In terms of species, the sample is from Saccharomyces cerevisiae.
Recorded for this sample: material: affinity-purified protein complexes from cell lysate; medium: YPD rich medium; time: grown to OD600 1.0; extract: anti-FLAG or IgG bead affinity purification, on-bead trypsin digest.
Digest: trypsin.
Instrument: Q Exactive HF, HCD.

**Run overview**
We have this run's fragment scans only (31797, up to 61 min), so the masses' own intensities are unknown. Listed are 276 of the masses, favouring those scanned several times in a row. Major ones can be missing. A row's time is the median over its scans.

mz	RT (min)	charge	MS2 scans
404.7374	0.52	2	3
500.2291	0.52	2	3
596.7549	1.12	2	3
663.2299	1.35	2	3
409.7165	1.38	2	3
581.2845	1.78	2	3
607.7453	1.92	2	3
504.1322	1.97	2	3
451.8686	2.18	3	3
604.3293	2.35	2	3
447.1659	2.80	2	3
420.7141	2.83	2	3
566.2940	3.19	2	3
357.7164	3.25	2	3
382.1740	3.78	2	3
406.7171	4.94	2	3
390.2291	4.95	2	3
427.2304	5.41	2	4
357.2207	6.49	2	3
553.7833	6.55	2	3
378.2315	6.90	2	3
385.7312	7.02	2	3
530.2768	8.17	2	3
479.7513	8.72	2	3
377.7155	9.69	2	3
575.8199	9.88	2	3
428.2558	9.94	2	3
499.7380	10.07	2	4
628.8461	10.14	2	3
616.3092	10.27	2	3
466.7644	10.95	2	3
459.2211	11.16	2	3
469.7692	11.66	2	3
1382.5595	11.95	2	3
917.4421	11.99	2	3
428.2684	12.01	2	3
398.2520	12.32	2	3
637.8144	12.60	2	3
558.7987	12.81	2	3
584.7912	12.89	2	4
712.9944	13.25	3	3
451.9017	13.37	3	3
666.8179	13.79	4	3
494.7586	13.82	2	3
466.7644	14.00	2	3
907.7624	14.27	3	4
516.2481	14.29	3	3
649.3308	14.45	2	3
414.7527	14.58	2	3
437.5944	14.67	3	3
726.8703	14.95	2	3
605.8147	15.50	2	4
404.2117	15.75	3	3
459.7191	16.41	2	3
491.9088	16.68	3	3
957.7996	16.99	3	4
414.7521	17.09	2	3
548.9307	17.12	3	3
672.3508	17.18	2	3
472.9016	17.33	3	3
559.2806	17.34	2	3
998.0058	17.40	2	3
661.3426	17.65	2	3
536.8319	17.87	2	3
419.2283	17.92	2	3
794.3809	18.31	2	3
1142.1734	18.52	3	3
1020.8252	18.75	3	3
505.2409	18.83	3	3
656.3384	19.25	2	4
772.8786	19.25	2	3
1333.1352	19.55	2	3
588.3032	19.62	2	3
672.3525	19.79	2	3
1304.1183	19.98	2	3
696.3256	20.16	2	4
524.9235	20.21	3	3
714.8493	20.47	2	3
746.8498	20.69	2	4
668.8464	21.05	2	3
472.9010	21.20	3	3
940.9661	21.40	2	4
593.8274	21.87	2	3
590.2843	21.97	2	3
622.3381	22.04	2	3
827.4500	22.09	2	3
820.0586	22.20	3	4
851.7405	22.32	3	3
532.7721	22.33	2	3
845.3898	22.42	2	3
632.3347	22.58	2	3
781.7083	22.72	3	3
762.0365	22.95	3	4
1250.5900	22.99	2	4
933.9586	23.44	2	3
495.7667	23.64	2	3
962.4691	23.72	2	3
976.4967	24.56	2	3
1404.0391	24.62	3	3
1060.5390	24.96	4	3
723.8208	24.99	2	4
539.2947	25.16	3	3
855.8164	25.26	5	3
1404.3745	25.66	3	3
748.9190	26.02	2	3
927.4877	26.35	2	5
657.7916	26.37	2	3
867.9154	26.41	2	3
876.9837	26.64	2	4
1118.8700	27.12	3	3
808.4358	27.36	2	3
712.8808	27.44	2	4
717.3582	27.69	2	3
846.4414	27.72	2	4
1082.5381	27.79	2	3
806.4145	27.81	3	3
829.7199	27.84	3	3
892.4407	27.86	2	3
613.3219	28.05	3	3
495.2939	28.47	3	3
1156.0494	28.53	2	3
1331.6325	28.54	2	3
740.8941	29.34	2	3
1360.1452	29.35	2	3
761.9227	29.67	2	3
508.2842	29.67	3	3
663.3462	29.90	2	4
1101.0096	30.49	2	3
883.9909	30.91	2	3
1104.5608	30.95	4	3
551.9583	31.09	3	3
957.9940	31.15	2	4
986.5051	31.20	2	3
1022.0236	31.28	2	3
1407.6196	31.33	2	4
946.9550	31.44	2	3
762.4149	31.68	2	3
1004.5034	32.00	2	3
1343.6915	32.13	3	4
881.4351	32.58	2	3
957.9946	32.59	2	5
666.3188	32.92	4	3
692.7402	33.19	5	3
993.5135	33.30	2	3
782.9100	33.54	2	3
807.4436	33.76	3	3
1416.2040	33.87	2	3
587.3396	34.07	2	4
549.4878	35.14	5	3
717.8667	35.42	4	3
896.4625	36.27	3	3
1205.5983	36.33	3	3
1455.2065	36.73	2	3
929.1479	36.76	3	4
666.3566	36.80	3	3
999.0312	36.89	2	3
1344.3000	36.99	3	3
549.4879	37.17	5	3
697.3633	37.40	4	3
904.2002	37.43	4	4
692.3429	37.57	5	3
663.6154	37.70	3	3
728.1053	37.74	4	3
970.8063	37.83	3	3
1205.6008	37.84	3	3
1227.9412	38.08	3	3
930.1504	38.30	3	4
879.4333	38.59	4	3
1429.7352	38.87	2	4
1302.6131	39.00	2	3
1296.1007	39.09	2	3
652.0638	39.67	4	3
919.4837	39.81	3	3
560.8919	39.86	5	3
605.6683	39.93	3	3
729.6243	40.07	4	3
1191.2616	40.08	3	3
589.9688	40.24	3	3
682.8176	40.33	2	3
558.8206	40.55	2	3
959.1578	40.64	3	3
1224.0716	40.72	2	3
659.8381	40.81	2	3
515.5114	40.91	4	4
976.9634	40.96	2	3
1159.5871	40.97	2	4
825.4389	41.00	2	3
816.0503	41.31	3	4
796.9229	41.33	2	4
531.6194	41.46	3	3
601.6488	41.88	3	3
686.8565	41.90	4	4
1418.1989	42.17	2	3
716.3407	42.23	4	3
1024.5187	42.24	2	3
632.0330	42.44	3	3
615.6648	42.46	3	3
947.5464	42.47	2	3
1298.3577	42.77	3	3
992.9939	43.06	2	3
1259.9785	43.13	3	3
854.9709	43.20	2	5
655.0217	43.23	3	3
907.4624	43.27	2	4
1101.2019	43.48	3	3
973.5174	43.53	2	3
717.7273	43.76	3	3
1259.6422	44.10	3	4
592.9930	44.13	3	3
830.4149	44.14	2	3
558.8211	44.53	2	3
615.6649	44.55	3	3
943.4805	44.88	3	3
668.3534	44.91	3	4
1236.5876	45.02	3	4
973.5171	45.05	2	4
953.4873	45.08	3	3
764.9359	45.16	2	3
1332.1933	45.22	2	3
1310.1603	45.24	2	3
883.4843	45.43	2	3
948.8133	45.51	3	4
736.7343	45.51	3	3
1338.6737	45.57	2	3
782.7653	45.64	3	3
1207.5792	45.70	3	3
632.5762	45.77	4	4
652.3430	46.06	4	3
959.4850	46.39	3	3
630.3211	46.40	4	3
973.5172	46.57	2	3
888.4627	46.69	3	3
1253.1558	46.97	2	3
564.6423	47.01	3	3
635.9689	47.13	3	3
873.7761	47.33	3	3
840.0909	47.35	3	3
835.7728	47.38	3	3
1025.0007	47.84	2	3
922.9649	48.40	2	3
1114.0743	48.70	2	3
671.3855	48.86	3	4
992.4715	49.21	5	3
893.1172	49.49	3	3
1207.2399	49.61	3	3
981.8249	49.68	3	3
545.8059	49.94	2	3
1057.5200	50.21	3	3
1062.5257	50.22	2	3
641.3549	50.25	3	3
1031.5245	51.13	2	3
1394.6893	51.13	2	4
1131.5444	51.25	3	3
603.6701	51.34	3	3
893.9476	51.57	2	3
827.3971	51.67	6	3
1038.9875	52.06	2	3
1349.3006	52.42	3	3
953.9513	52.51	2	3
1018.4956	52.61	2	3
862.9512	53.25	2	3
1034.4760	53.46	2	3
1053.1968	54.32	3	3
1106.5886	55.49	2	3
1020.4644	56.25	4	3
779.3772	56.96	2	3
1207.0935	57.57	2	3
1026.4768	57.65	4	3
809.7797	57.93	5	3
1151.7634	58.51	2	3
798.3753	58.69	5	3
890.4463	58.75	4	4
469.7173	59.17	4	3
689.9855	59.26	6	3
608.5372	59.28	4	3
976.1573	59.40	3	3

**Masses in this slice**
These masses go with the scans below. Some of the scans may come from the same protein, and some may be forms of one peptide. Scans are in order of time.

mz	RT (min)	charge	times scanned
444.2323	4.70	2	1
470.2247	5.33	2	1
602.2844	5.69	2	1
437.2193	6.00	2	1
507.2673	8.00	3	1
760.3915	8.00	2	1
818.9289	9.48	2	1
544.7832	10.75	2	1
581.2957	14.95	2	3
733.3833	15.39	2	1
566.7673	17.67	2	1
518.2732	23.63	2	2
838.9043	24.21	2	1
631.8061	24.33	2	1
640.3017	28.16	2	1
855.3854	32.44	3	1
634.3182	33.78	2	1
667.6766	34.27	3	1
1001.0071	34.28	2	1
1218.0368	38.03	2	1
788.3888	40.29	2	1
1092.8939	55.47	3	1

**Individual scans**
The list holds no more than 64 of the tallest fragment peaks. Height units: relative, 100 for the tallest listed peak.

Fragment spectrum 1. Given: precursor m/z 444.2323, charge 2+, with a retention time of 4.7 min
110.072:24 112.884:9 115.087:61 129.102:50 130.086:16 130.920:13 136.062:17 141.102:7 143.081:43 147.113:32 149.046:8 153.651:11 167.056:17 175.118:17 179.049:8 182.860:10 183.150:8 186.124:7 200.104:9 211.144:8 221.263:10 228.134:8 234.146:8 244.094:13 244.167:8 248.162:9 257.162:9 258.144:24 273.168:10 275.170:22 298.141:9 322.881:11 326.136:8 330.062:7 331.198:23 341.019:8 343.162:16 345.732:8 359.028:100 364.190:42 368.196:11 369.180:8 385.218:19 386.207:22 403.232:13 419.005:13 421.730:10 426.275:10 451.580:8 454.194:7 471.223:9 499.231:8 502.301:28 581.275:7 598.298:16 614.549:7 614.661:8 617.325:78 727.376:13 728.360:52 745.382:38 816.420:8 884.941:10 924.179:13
Proposed peptides:
  AAQDVQQK 99%
Fragment annotation: 147.113 -> y1, 275.170 -> y2, 403.232 -> y3, 502.301 -> y4, 617.325 -> y5, 745.382 -> y6, 816.420 -> y7, 143.081 -> b2, 129.102 -> y1-H2O, 130.086 -> y1-NH3, 257.162 -> y2-H2O, 258.144 -> y2-NH3, 385.218 -> y3-H2O, 386.207 -> y3-NH3, 727.376 -> y6-H2O, 728.360 -> y6-NH3, 364.190 -> y6-H2O++, 115.087 -> a2, 200.104 -> internal AQ, 228.134 -> internal VQ, 244.094 -> internal QD, 343.162 -> internal QDV

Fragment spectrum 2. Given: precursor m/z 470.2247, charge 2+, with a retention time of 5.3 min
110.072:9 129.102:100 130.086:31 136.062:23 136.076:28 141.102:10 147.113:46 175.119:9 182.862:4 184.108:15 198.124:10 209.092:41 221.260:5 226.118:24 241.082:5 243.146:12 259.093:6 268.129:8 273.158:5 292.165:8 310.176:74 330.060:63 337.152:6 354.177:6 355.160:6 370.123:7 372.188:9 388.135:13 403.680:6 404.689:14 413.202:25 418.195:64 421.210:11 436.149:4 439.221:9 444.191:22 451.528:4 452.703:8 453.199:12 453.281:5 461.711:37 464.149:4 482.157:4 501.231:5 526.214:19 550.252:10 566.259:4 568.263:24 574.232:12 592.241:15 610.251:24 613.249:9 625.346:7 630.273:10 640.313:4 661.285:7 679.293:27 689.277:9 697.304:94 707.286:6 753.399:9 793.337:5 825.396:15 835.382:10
Proposed peptides:
  NKEEEYK 99%
Fragment annotation: 147.113 -> y1, 310.176 -> y2, 439.221 -> y3, 568.263 -> y4, 697.304 -> y5, 825.396 -> y6, 413.202 -> y6++, 243.146 -> b2, 372.188 -> b3, 501.231 -> b4, 630.273 -> b5, 793.337 -> b6, 129.102 -> y1-H2O, 130.086 -> y1-NH3, 292.165 -> y2-H2O, 421.210 -> y3-H2O, 550.252 -> y4-H2O, 679.293 -> y5-H2O, 404.689 -> y6-NH3++, 226.118 -> b2-NH3, 354.177 -> b3-H2O, 355.160 -> b3-NH3, 613.249 -> b5-NH3, 461.711 -> precursor-NH3++, 241.082 -> internal EE-H2O, 259.093 -> internal EE, 370.123 -> internal EEE-H2O, 388.135 -> internal EEE, 136.076 -> Imm-Y

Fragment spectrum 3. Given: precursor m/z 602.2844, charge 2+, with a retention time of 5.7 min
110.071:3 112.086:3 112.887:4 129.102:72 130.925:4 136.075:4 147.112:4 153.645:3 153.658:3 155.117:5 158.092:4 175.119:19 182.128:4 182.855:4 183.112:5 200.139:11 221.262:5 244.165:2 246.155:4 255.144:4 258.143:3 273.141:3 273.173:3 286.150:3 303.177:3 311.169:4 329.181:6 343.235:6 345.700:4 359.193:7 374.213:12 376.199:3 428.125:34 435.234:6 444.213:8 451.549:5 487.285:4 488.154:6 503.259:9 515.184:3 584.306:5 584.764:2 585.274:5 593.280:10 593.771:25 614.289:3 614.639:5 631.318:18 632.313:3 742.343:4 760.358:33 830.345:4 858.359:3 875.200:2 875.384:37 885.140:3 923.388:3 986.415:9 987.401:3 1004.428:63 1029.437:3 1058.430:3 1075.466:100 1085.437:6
Proposed peptides:
  KAEDEQEAQR 99%
Fragment annotation: 175.119 -> y1, 303.177 -> y2, 374.213 -> y3, 503.259 -> y4, 631.318 -> y5, 760.358 -> y6, 875.384 -> y7, 1004.428 -> y8, 1075.466 -> y9, 200.139 -> b2, 329.181 -> b3, 444.213 -> b4, 830.345 -> b7, 1029.437 -> b9, 158.092 -> y1-NH3, 286.150 -> y2-NH3, 614.289 -> y5-NH3, 742.343 -> y6-H2O, 858.359 -> y7-NH3, 986.415 -> y8-H2O, 987.401 -> y8-NH3, 1058.430 -> y9-NH3, 182.128 -> b2-H2O, 183.112 -> b2-NH3, 311.169 -> b3-H2O, 593.280 -> precursor-H2O++, 593.771 -> precursor-NH3++, 112.086 -> Imm-R-NH3

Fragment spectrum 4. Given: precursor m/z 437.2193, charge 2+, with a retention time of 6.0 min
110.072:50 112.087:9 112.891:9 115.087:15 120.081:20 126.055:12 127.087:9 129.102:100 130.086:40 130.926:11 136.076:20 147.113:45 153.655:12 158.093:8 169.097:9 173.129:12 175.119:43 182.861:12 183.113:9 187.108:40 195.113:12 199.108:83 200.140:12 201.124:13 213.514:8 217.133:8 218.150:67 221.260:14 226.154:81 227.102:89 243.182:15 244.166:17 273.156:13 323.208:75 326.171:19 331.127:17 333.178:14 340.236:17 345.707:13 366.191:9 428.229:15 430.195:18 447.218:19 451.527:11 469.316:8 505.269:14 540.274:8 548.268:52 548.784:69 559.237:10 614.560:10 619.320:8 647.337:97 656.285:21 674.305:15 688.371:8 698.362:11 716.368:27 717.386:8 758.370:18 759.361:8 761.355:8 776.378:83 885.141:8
Proposed peptides:
  PEVTNDAK 99%
Fragment annotation: 147.113 -> y1, 218.150 -> y2, 333.178 -> y3, 447.218 -> y4, 548.268 -> y5, 647.337 -> y6, 776.378 -> y7, 227.102 -> b2, 326.171 -> b3, 656.285 -> b6, 129.102 -> y1-H2O, 130.086 -> y1-NH3, 200.140 -> y2-H2O, 201.124 -> y2-NH3, 430.195 -> y4-NH3, 758.370 -> y7-H2O, 199.108 -> a2, 331.127 -> internal TND

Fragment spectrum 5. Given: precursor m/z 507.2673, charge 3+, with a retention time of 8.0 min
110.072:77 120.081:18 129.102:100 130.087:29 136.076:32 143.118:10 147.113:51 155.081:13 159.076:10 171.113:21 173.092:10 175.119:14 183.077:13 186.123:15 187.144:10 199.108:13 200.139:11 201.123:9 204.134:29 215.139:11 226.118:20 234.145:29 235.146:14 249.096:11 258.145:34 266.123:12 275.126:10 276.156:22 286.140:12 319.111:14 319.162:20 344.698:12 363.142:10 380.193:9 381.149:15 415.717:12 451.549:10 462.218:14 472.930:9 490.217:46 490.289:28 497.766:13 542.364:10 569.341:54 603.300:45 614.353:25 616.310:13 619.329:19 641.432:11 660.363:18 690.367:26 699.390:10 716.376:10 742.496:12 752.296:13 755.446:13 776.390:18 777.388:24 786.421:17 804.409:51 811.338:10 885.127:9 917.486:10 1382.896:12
Proposed peptides:
  NTHHLINAETIEK 99%
Fragment annotation: 147.113 -> y1, 276.156 -> y2, 490.289 -> y4, 619.329 -> y5, 690.367 -> y6, 804.409 -> y7, 917.486 -> y8, 490.217 -> b4, 603.300 -> b5, 716.376 -> b6, 415.717 -> b7++, 129.102 -> y1-H2O, 130.087 -> y1-NH3, 258.145 -> y2-H2O, 462.218 -> a4, 110.072 -> Imm-H

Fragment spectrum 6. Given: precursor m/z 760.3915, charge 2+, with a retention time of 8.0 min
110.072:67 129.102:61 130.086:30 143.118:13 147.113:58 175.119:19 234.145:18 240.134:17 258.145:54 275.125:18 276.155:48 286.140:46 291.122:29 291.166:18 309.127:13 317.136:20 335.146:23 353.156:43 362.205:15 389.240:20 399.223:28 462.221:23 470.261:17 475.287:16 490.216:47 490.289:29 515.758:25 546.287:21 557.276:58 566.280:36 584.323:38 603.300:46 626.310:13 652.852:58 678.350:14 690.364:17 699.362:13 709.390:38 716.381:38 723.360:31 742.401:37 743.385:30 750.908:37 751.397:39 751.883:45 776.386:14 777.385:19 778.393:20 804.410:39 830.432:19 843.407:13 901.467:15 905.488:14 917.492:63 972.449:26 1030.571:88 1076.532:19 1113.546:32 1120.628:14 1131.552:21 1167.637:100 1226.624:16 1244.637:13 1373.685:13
Same neutral mass as scan 5, in a different charge state and at about the same time. The peaks in common include that scan's b5, b6, y1, y2, y4, y6, y7 and y8.
Proposed peptides:
  NTHHLINAETIEK 90%
Fragment annotation: 147.113 -> y1, 276.155 -> y2, 389.240 -> y3, 490.289 -> y4, 690.364 -> y6, 804.410 -> y7, 917.492 -> y8, 1030.571 -> y9, 1167.637 -> y10, 584.323 -> y10++, 652.852 -> y11++, 353.156 -> b3, 490.216 -> b4, 603.300 -> b5, 716.381 -> b6, 830.432 -> b7, 901.467 -> b8, 515.758 -> b9++, 1131.552 -> b10, 566.280 -> b10++, 1244.637 -> b11, 1373.685 -> b12, 129.102 -> y1-H2O, 130.086 -> y1-NH3, 258.145 -> y2-H2O, 335.146 -> b3-H2O, 699.362 -> b6-NH3, 1113.546 -> b10-H2O, 557.276 -> b10-H2O++, 1226.624 -> b11-H2O, 462.221 -> a4, 751.397 -> precursor-H2O++, 751.883 -> precursor-NH3++, 275.125 -> internal HH, 110.072 -> Imm-H

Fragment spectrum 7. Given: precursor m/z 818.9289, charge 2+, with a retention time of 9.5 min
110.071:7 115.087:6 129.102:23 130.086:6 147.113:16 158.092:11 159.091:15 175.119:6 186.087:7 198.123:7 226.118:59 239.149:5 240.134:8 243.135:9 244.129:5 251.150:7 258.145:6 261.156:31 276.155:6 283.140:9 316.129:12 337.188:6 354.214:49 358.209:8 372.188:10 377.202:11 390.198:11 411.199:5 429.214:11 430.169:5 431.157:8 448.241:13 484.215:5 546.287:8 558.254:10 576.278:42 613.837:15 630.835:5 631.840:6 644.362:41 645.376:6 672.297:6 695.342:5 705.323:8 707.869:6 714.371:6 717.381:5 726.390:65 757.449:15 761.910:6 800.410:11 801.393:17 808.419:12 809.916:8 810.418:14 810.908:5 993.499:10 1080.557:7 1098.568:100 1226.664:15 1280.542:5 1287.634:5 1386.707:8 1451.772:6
Proposed peptides:
  NAPQKPEDIPVATEK 99%
Fragment annotation: 147.113 -> y1, 276.155 -> y2, 377.202 -> y3, 448.241 -> y4, 644.362 -> y6, 757.449 -> y7, 1098.568 -> y10, 1226.664 -> y11, 613.837 -> y11++, 1451.772 -> y13, 726.390 -> y13++, 761.910 -> y14++, 186.087 -> b2, 283.140 -> b3, 411.199 -> b4, 993.499 -> b9, 630.835 -> b12++, 129.102 -> y1-H2O, 130.086 -> y1-NH3, 258.145 -> y2-H2O, 1080.557 -> y10-H2O, 717.381 -> y13-H2O++, 158.092 -> a2, 810.418 -> precursor-NH3++, 198.123 -> internal PQ-CO, 226.118 -> internal PQ, 354.214 -> internal PQK

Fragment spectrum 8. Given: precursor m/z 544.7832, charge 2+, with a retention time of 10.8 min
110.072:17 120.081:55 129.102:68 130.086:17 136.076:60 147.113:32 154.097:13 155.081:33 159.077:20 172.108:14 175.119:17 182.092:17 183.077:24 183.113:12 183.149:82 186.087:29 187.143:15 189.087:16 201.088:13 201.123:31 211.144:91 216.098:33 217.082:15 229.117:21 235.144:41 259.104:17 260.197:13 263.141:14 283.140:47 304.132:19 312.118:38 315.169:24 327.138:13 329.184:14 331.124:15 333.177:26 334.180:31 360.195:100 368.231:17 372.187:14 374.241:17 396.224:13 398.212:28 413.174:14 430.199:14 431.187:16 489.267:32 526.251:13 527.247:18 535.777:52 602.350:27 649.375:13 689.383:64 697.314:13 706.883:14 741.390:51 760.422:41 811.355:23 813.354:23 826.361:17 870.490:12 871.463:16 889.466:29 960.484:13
Proposed peptides:
  QAEASIDNLK 99%
Fragment annotation: 147.113 -> y1, 260.197 -> y2, 374.241 -> y3, 489.267 -> y4, 602.350 -> y5, 689.383 -> y6, 760.422 -> y7, 889.466 -> y8, 129.102 -> y1-H2O, 130.086 -> y1-NH3, 182.092 -> b2-H2O, 183.077 -> b2-NH3, 312.118 -> b3-NH3, 697.314 -> b7-H2O, 811.355 -> b8-H2O, 172.108 -> a2, 535.777 -> precursor-H2O++

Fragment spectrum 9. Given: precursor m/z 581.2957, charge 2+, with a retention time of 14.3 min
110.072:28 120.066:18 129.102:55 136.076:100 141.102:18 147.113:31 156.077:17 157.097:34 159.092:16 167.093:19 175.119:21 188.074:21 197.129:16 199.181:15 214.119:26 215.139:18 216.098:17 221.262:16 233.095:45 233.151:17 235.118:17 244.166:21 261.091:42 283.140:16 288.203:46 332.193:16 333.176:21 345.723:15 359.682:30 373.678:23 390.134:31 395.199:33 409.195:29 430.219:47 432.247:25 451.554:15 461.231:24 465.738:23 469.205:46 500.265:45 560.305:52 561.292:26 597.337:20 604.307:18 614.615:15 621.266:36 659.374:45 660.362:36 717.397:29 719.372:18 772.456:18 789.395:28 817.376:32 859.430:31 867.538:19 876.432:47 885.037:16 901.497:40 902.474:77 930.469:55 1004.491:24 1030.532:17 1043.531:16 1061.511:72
Proposed peptides:
  MEELVVENAK 99%
Fragment annotation: 147.113 -> y1, 332.193 -> y3, 461.231 -> y4, 560.305 -> y5, 659.374 -> y6, 772.456 -> y7, 901.497 -> y8, 1030.532 -> y9, 261.091 -> b2, 390.134 -> b3, 129.102 -> y1-H2O, 233.095 -> a2

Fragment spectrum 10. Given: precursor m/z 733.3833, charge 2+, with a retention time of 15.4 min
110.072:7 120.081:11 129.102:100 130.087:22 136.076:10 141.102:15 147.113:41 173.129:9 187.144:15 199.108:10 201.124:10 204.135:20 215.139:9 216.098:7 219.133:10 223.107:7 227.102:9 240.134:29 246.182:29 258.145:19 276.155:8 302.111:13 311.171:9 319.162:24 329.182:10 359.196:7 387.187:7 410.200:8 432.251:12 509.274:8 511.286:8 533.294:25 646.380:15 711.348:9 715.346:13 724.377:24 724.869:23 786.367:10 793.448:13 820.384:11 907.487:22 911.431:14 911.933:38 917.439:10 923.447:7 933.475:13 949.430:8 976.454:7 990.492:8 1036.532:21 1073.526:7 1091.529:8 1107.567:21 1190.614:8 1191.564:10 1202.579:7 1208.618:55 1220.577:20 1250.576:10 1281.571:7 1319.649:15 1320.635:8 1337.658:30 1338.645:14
Proposed peptides:
  KETAENFLGTEVK 99%
Fragment annotation: 147.113 -> y1, 246.182 -> y2, 533.294 -> y5, 646.380 -> y6, 793.448 -> y7, 907.487 -> y8, 1036.532 -> y9, 1107.567 -> y10, 1208.618 -> y11, 1337.658 -> y12, 258.145 -> b2, 359.196 -> b3, 820.384 -> b7, 933.475 -> b8, 990.492 -> b9, 1091.529 -> b10, 1220.577 -> b11, 1319.649 -> b12, 129.102 -> y1-H2O, 130.087 -> y1-NH3, 1190.614 -> y11-H2O, 1320.635 -> y12-NH3, 240.134 -> b2-H2O, 1073.526 -> b10-H2O, 1202.579 -> b11-H2O, 724.377 -> precursor-H2O++, 724.869 -> precursor-NH3++, 387.187 -> internal GTEV, 120.081 -> Imm-F

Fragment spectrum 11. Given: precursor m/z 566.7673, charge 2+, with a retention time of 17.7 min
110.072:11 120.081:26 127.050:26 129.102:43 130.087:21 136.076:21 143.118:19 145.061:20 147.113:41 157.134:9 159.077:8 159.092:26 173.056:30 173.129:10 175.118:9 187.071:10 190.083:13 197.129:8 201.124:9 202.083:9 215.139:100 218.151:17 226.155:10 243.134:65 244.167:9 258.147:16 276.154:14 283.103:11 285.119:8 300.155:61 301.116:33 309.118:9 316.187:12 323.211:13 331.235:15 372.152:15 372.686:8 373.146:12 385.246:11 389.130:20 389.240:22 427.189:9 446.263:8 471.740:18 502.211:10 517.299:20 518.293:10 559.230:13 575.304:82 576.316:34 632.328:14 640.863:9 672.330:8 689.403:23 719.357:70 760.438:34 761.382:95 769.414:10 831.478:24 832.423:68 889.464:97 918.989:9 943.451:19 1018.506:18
Proposed peptides:
  GDQAWGELEK 99%
Fragment annotation: 147.113 -> y1, 276.154 -> y2, 389.240 -> y3, 575.304 -> y5, 761.382 -> y6, 832.423 -> y7, 173.056 -> b2, 301.116 -> b3, 372.152 -> b4, 129.102 -> y1-H2O, 130.087 -> y1-NH3, 258.147 -> y2-H2O, 372.686 -> y6-NH3++, 943.451 -> y8-NH3, 471.740 -> y8-H2O++, 283.103 -> b3-H2O, 145.061 -> a2, 300.155 -> internal GEL, 159.092 -> Imm-W

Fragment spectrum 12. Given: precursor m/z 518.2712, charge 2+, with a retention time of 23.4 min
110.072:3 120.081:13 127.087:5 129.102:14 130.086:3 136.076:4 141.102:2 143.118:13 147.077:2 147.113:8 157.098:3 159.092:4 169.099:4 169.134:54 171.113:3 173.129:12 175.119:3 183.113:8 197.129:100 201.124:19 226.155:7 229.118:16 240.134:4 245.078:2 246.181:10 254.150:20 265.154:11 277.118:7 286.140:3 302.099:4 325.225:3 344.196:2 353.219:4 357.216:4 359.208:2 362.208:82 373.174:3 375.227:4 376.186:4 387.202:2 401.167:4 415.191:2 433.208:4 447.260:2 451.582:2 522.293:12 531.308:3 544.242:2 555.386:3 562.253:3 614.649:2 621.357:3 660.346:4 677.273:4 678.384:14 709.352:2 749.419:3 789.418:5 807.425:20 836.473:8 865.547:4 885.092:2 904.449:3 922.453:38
Proposed peptides:
  IDEGVFEVK 99%
Fragment annotation: 147.113 -> y1, 246.181 -> y2, 375.227 -> y3, 522.293 -> y4, 621.357 -> y5, 678.384 -> y6, 807.425 -> y7, 922.453 -> y8, 229.118 -> b2, 129.102 -> y1-H2O, 130.086 -> y1-NH3, 357.216 -> y3-H2O, 789.418 -> y7-H2O, 904.449 -> y8-H2O, 201.124 -> a2, 286.140 -> internal EGV, 302.099 -> internal DEG, 376.186 -> internal VFE, 401.167 -> internal DEGV, 433.208 -> internal EGVF, 120.081 -> Imm-F

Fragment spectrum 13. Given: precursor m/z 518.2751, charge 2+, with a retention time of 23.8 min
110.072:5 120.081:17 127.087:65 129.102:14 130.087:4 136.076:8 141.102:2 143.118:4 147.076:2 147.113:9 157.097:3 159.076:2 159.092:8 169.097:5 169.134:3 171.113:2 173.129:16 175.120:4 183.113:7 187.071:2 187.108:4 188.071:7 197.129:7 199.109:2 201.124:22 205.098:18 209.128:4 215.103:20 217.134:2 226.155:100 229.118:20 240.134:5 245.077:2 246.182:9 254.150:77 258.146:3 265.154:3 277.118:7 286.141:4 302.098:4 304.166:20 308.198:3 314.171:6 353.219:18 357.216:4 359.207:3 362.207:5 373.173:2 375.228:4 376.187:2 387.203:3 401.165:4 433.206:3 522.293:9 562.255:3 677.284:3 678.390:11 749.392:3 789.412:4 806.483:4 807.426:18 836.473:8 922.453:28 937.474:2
The same precursor as scan 12 and at about the same time. Recurring here: scan 12's b2, y1, y2, y3, y4, y6, y7 and y8.
Proposed peptides:
  IDEGVFEVK 90%
Fragment annotation: 147.113 -> y1, 246.182 -> y2, 375.228 -> y3, 522.293 -> y4, 678.390 -> y6, 807.426 -> y7, 922.453 -> y8, 229.118 -> b2, 129.102 -> y1-H2O, 130.087 -> y1-NH3, 357.216 -> y3-H2O, 789.412 -> y7-H2O, 201.124 -> a2, 286.141 -> internal EGV, 302.098 -> internal DEG, 304.166 -> internal GVF, 376.187 -> internal VFE, 401.165 -> internal DEGV, 433.206 -> internal EGVF, 120.081 -> Imm-F

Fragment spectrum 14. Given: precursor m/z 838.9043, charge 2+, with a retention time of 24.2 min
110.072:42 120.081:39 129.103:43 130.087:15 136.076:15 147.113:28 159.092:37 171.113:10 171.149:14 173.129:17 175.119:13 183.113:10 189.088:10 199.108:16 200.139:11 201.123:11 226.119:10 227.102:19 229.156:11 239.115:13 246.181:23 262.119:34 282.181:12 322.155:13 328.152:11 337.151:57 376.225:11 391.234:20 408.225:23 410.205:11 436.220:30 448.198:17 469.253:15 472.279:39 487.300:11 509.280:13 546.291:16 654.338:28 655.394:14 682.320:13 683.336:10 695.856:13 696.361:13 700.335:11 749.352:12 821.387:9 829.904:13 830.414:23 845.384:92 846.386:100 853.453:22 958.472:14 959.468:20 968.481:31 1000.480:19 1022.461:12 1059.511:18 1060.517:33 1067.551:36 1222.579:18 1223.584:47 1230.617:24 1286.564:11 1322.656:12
Proposed peptides: no peptide assigned

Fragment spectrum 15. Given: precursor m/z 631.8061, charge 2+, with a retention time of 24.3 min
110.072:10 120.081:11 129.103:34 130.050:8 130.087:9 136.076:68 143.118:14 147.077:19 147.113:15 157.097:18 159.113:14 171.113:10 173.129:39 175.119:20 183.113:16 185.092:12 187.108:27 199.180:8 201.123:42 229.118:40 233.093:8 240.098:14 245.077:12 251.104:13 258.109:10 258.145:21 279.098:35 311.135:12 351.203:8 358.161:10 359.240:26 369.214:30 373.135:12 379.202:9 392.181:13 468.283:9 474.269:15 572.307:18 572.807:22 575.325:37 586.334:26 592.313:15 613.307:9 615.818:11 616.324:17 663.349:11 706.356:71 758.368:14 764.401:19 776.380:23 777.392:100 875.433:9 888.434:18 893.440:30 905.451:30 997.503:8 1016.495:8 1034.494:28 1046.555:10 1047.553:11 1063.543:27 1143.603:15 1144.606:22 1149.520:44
Proposed peptides:
  IDEQAMTDALR 99%
Fragment annotation: 175.119 -> y1, 359.240 -> y3, 474.269 -> y4, 706.356 -> y6, 777.392 -> y7, 905.451 -> y8, 1034.494 -> y9, 1149.520 -> y10, 229.118 -> b2, 358.161 -> b3, 201.123 -> a2, 373.135 -> internal DEQ

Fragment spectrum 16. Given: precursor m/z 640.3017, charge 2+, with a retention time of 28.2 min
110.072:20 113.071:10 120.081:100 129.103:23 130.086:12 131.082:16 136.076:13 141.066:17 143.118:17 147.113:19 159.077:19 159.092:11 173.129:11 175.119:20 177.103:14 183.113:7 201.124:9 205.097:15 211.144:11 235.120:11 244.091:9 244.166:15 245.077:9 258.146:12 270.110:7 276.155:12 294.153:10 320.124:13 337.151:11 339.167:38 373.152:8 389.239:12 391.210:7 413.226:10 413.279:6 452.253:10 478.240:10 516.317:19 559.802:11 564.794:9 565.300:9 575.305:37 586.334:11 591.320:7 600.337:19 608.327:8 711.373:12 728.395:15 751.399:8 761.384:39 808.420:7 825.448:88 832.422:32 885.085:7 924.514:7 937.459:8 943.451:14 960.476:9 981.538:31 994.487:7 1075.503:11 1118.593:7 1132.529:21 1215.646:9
Against scan 11, the neutral mass is about 147.07 Da heavier. Recurring here: scan 11's y1, y2, y3, y5, y6 and y7. Shifted by that mass: scan 11's b2 to 320.124 (b3 here).
Proposed peptides:
  FGDQAWGELEK 99%
Fragment annotation: 147.113 -> y1, 276.155 -> y2, 389.239 -> y3, 575.305 -> y5, 761.384 -> y6, 832.422 -> y7, 960.476 -> y8, 1075.503 -> y9, 1132.529 -> y10, 205.097 -> b2, 320.124 -> b3, 129.103 -> y1-H2O, 130.086 -> y1-NH3, 258.146 -> y2-H2O, 943.451 -> y8-NH3, 177.103 -> a2, 373.152 -> internal WGE, 120.081 -> Imm-F, 159.092 -> Imm-W

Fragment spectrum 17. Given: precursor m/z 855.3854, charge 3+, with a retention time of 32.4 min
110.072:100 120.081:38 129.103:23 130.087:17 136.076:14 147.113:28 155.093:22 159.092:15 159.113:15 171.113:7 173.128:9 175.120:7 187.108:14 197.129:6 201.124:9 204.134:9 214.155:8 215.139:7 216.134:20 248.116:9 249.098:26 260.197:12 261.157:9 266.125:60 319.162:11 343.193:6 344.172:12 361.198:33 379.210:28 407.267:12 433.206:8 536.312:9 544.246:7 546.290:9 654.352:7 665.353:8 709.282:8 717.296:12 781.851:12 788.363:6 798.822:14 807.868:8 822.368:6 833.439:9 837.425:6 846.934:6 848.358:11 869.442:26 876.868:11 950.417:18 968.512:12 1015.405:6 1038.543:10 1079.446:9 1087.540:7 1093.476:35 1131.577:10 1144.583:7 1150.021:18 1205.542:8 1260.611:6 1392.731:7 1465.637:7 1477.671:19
Proposed peptides:
  HQLPSEEEHGC[Carbamidomethyl]EYVGFEEFLK 99%
Fragment annotation: 147.113 -> y1, 260.197 -> y2, 407.267 -> y3, 204.134 -> y3++, 536.312 -> y4, 665.353 -> y5, 869.442 -> y7, 968.512 -> y8, 1131.577 -> y9, 1260.611 -> y10, 1477.671 -> y12, 807.868 -> y13++, 1093.476 -> y18++, 1150.021 -> y19++, 266.125 -> b2, 379.210 -> b3, 950.417 -> b8, 544.246 -> b9++, 717.296 -> b12++, 798.822 -> b13++, 848.358 -> b14++, 876.868 -> b15++, 1079.446 -> b18++, 129.103 -> y1-H2O, 130.087 -> y1-NH3, 1205.542 -> y20-NH3++, 248.116 -> b2-H2O, 249.098 -> b2-NH3, 361.198 -> b3-H2O, 433.206 -> internal VGFE, 709.282 -> internal PSEEEH, 110.072 -> Imm-H, 120.081 -> Imm-F, 136.076 -> Imm-Y

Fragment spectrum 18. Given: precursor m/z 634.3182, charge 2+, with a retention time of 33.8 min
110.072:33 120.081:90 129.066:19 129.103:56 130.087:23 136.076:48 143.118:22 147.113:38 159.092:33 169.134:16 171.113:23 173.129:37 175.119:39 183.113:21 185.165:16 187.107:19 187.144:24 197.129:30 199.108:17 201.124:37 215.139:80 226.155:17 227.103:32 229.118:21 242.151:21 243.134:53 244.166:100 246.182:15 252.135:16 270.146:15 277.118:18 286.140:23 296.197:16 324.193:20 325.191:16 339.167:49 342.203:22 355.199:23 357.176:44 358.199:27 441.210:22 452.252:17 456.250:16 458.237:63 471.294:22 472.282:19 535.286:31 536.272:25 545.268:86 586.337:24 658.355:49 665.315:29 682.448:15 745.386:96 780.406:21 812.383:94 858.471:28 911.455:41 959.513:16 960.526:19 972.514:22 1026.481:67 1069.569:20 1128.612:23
Proposed peptides:
  AGLDVFEYEPK 90%
Fragment annotation: 147.113 -> y1, 244.166 -> y2, 536.272 -> y4, 665.315 -> y5, 812.383 -> y6, 911.455 -> y7, 1026.481 -> y8, 129.066 -> b2, 242.151 -> b3, 357.176 -> b4, 456.250 -> b5, 129.103 -> y1-H2O, 130.087 -> y1-NH3, 226.155 -> y2-H2O, 355.199 -> y3-H2O, 339.167 -> b4-H2O, 286.140 -> internal GLD, 120.081 -> Imm-F, 136.076 -> Imm-Y

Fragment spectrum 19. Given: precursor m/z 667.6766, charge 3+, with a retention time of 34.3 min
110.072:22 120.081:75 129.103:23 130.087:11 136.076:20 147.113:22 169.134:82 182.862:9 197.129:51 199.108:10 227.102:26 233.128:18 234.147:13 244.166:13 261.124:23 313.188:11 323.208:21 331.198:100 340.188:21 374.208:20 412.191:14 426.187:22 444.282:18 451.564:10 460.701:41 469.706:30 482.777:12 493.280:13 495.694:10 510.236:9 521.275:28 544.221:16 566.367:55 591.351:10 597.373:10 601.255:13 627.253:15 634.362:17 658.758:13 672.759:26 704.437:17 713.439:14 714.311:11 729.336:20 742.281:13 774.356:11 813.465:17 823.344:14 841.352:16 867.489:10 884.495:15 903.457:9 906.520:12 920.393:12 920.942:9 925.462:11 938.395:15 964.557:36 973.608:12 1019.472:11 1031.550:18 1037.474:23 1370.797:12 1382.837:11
Proposed peptides:
  PVLC[Carbamidomethyl]EDHSVPYIFIPSK 99%
Fragment annotation: 147.113 -> y1, 234.147 -> y2, 331.198 -> y3, 444.282 -> y4, 591.351 -> y5, 704.437 -> y6, 867.489 -> y7, 964.557 -> y8, 482.777 -> y8++, 197.129 -> b2, 714.311 -> b6, 426.187 -> b7++, 938.395 -> b8, 469.706 -> b8++, 1037.474 -> b9, 129.103 -> y1-H2O, 130.087 -> y1-NH3, 313.188 -> y3-H2O, 920.393 -> b8-H2O, 460.701 -> b8-H2O++, 1019.472 -> b9-H2O, 510.236 -> b9-H2O++, 169.134 -> a2, 233.128 -> internal PY-CO, 261.124 -> internal PY, 374.208 -> internal PYI, 521.275 -> internal PYIF, 634.362 -> internal PYIFI, 110.072 -> Imm-H, 120.081 -> Imm-F, 136.076 -> Imm-Y

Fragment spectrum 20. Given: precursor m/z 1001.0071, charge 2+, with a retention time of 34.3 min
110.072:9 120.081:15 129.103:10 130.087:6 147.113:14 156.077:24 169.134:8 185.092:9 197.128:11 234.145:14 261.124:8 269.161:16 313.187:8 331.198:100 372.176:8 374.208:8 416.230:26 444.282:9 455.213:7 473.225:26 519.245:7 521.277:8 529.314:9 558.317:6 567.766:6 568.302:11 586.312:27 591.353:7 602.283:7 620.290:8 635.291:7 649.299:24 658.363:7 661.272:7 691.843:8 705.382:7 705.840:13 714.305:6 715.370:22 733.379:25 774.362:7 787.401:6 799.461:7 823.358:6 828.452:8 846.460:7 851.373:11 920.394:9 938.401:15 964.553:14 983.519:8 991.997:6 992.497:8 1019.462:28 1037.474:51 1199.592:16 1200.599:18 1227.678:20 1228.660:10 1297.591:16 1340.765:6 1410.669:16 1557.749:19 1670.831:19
The same neutral mass as scan 19, at another charge and at about the same time. Shared peaks include scan 19's b8, b9, y1, y2, y3, y4, y5 and y8.
Proposed peptides:
  PVLC[Carbamidomethyl]EDHSVPYIFIPSK 99%
Fragment annotation: 147.113 -> y1, 234.145 -> y2, 331.198 -> y3, 444.282 -> y4, 591.353 -> y5, 964.553 -> y8, 197.128 -> b2, 851.373 -> b7, 938.401 -> b8, 1037.474 -> b9, 519.245 -> b9++, 567.766 -> b10++, 1297.591 -> b11, 649.299 -> b11++, 1410.669 -> b12, 705.840 -> b12++, 1557.749 -> b13, 1670.831 -> b14, 129.103 -> y1-H2O, 130.087 -> y1-NH3, 313.187 -> y3-H2O, 920.394 -> b8-H2O, 1019.462 -> b9-H2O, 169.134 -> a2, 991.997 -> precursor-H2O++, 992.497 -> precursor-NH3++, 185.092 -> internal PS, 261.124 -> internal PY, 374.208 -> internal PYI, 521.277 -> internal PYIF, 110.072 -> Imm-H, 120.081 -> Imm-F

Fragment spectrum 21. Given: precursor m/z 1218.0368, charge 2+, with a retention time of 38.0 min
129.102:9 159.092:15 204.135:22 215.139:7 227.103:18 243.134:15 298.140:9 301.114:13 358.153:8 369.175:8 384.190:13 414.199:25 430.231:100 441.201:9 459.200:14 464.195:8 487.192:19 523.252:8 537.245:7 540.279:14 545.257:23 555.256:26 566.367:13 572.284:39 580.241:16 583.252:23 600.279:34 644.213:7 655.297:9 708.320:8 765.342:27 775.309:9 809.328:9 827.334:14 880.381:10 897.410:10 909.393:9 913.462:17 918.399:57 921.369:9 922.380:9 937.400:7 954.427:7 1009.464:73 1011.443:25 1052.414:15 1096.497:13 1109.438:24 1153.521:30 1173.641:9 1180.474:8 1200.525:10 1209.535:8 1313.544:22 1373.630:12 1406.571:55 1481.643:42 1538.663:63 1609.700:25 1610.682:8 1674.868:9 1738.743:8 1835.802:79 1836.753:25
Proposed peptides:
  IEGNWPEAGPAC[Carbamidomethyl]GSPFGYDPEGK 99%
Fragment annotation: 204.135 -> y2, 430.231 -> y4, 545.257 -> y5, 708.320 -> y6, 765.342 -> y7, 1009.464 -> y9, 1096.497 -> y10, 1153.521 -> y11, 1313.544 -> y12, 1481.643 -> y14, 1538.663 -> y15, 1609.700 -> y16, 1738.743 -> y17, 1835.802 -> y18, 918.399 -> y18++, 1011.443 -> y19++, 243.134 -> b2, 414.199 -> b4, 600.279 -> b5, 897.410 -> b8, 954.427 -> b9, 129.102 -> y1-H2O, 909.393 -> y18-H2O++, 583.252 -> b5-NH3, 880.381 -> b8-NH3, 937.400 -> b9-NH3, 215.139 -> a2, 572.284 -> a5, 227.103 -> internal PE, 298.140 -> internal PEA, 301.114 -> internal EGN, 358.153 -> internal GNW, 487.192 -> internal EGNW, 523.252 -> internal PEAGPA, 580.241 -> internal PFGYD, 159.092 -> Imm-W

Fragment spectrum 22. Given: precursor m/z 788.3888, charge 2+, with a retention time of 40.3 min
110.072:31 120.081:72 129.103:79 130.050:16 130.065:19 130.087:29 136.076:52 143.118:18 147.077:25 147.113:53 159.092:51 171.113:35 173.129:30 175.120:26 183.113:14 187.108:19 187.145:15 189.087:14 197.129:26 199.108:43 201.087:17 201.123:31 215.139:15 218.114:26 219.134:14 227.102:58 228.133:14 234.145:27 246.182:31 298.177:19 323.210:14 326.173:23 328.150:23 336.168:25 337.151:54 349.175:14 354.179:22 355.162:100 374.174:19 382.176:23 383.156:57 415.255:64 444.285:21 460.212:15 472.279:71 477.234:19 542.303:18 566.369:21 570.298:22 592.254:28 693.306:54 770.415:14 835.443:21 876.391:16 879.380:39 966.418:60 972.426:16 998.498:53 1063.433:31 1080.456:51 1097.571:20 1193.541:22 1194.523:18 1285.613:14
Proposed peptides: not identified

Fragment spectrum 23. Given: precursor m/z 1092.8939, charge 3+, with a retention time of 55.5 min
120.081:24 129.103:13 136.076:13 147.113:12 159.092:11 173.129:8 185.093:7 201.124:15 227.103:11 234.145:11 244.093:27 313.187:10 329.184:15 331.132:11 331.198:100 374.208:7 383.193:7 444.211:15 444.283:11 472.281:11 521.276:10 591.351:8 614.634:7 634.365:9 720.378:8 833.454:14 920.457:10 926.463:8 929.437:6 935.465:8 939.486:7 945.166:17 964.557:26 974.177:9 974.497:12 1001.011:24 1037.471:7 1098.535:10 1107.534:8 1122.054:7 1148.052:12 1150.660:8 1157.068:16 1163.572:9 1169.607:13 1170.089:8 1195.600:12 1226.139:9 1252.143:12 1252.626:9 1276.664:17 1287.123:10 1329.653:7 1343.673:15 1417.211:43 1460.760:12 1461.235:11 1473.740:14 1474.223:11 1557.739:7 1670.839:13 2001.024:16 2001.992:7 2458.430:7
Relative to scan 19, this peptide measures about 1275.65 Da heavier. Shared peaks include scan 19's y1, y2, y3, y4, y5 and y8. Moved by the same mass, divided by the ion's charge: that scan's b8++ to 1107.534 (b21++ here).
Proposed peptides:
  AGDISPADVISHIPVLC[Carbamidomethyl]EDHSVPYIFIPSK 99%
Fragment annotation: 147.113 -> y1, 234.145 -> y2, 331.198 -> y3, 444.283 -> y4, 591.351 -> y5, 964.557 -> y8, 1150.660 -> y10, 2001.024 -> y17, 1001.011 -> y17++, 1169.607 -> y20++, 1226.139 -> y21++, 1460.760 -> y26++, 244.093 -> b3, 444.211 -> b5, 939.486 -> b10, 1163.572 -> b12, 1276.664 -> b13, 1107.534 -> b21++, 1157.068 -> b22++, 1287.123 -> b24++, 1343.673 -> b25++, 1417.211 -> b26++, 1473.740 -> b27++, 129.103 -> y1-H2O, 313.187 -> y3-H2O, 1098.535 -> b21-H2O++, 1148.052 -> b22-H2O++, 173.129 -> internal IS-CO, 185.093 -> internal SP, 201.124 -> internal IS, 374.208 -> internal PYI, 383.193 -> internal PADV, 521.276 -> internal PYIF, 634.365 -> internal PYIFI, 120.081 -> Imm-F, 136.076 -> Imm-Y

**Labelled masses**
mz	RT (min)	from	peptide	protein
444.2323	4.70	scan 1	AAQDVQQK	ZEO1
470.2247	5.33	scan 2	NKEEEYK	NHP2
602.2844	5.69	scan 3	KAEDEQEAQR	SSA4
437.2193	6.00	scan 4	PEVTNDAK	SSA4
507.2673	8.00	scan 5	NTHHLINAETIEK	GOR1
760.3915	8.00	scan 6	NTHHLINAETIEK	GOR1
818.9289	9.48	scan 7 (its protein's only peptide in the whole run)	NAPQKPEDIPVATEK	YCP4 (rests on one peptide)
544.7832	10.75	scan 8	QAEASIDNLK	ZEO1
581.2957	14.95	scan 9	MEELVVENAK	GOR1
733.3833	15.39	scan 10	KETAENFLGTEVK	SSA4
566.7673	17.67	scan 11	GDQAWGELEK	GOR1
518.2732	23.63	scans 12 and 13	IDEGVFEVK	SSA4 (or a close relative)
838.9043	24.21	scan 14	unknown	-
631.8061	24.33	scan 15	IDEQAMTDALR	GOR1
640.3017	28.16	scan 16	FGDQAWGELEK	GOR1
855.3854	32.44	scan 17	HQLPSEEEHGC[Carbamidomethyl]EYVGFEEFLK	GOR1
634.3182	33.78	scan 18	AGLDVFEYEPK	GOR1
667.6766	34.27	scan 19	PVLC[Carbamidomethyl]EDHSVPYIFIPSK	NHP2
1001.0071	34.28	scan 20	PVLC[Carbamidomethyl]EDHSVPYIFIPSK	NHP2
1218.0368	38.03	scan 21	IEGNWPEAGPAC[Carbamidomethyl]GSPFGYDPEGK	GOR1
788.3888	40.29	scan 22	unknown	-
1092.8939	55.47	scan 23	AGDISPADVISHIPVLC[Carbamidomethyl]EDHSVPYIFIPSK	NHP2

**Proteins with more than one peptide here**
- Scans 1 and 8: 2 peptides of Protein ZEO1 (ZEO1, Q08245). These scans cover residues 11-18 and 36-45 of its 113 residues.
- Scans 2, 19, 20 and 23: 3 peptides of H/ACA ribonucleoprotein complex subunit NHP2 (NHP2, P32495). These scans cover residues 78-107 and 137-143 of its 156 residues.
- Scans 3, 4, 10, 12 and 13: 4 peptides of Heat shock protein SSA4 (SSA4, P22202). These scans cover residues 79-86, 126-138, 210-218 and 524-533 of its 642 residues. 1 of the peptides could also come from a close relative.
- Scans 5, 6, 9, 11, 15, 16, 17, 18 and 21: 8 peptides of Glyoxylate reductase 1 (GOR1, P53839). These scans cover residues 15-25, 142-164, 196-216, 230-242, 258-268, 275-285 and 313-322 of its 350 residues.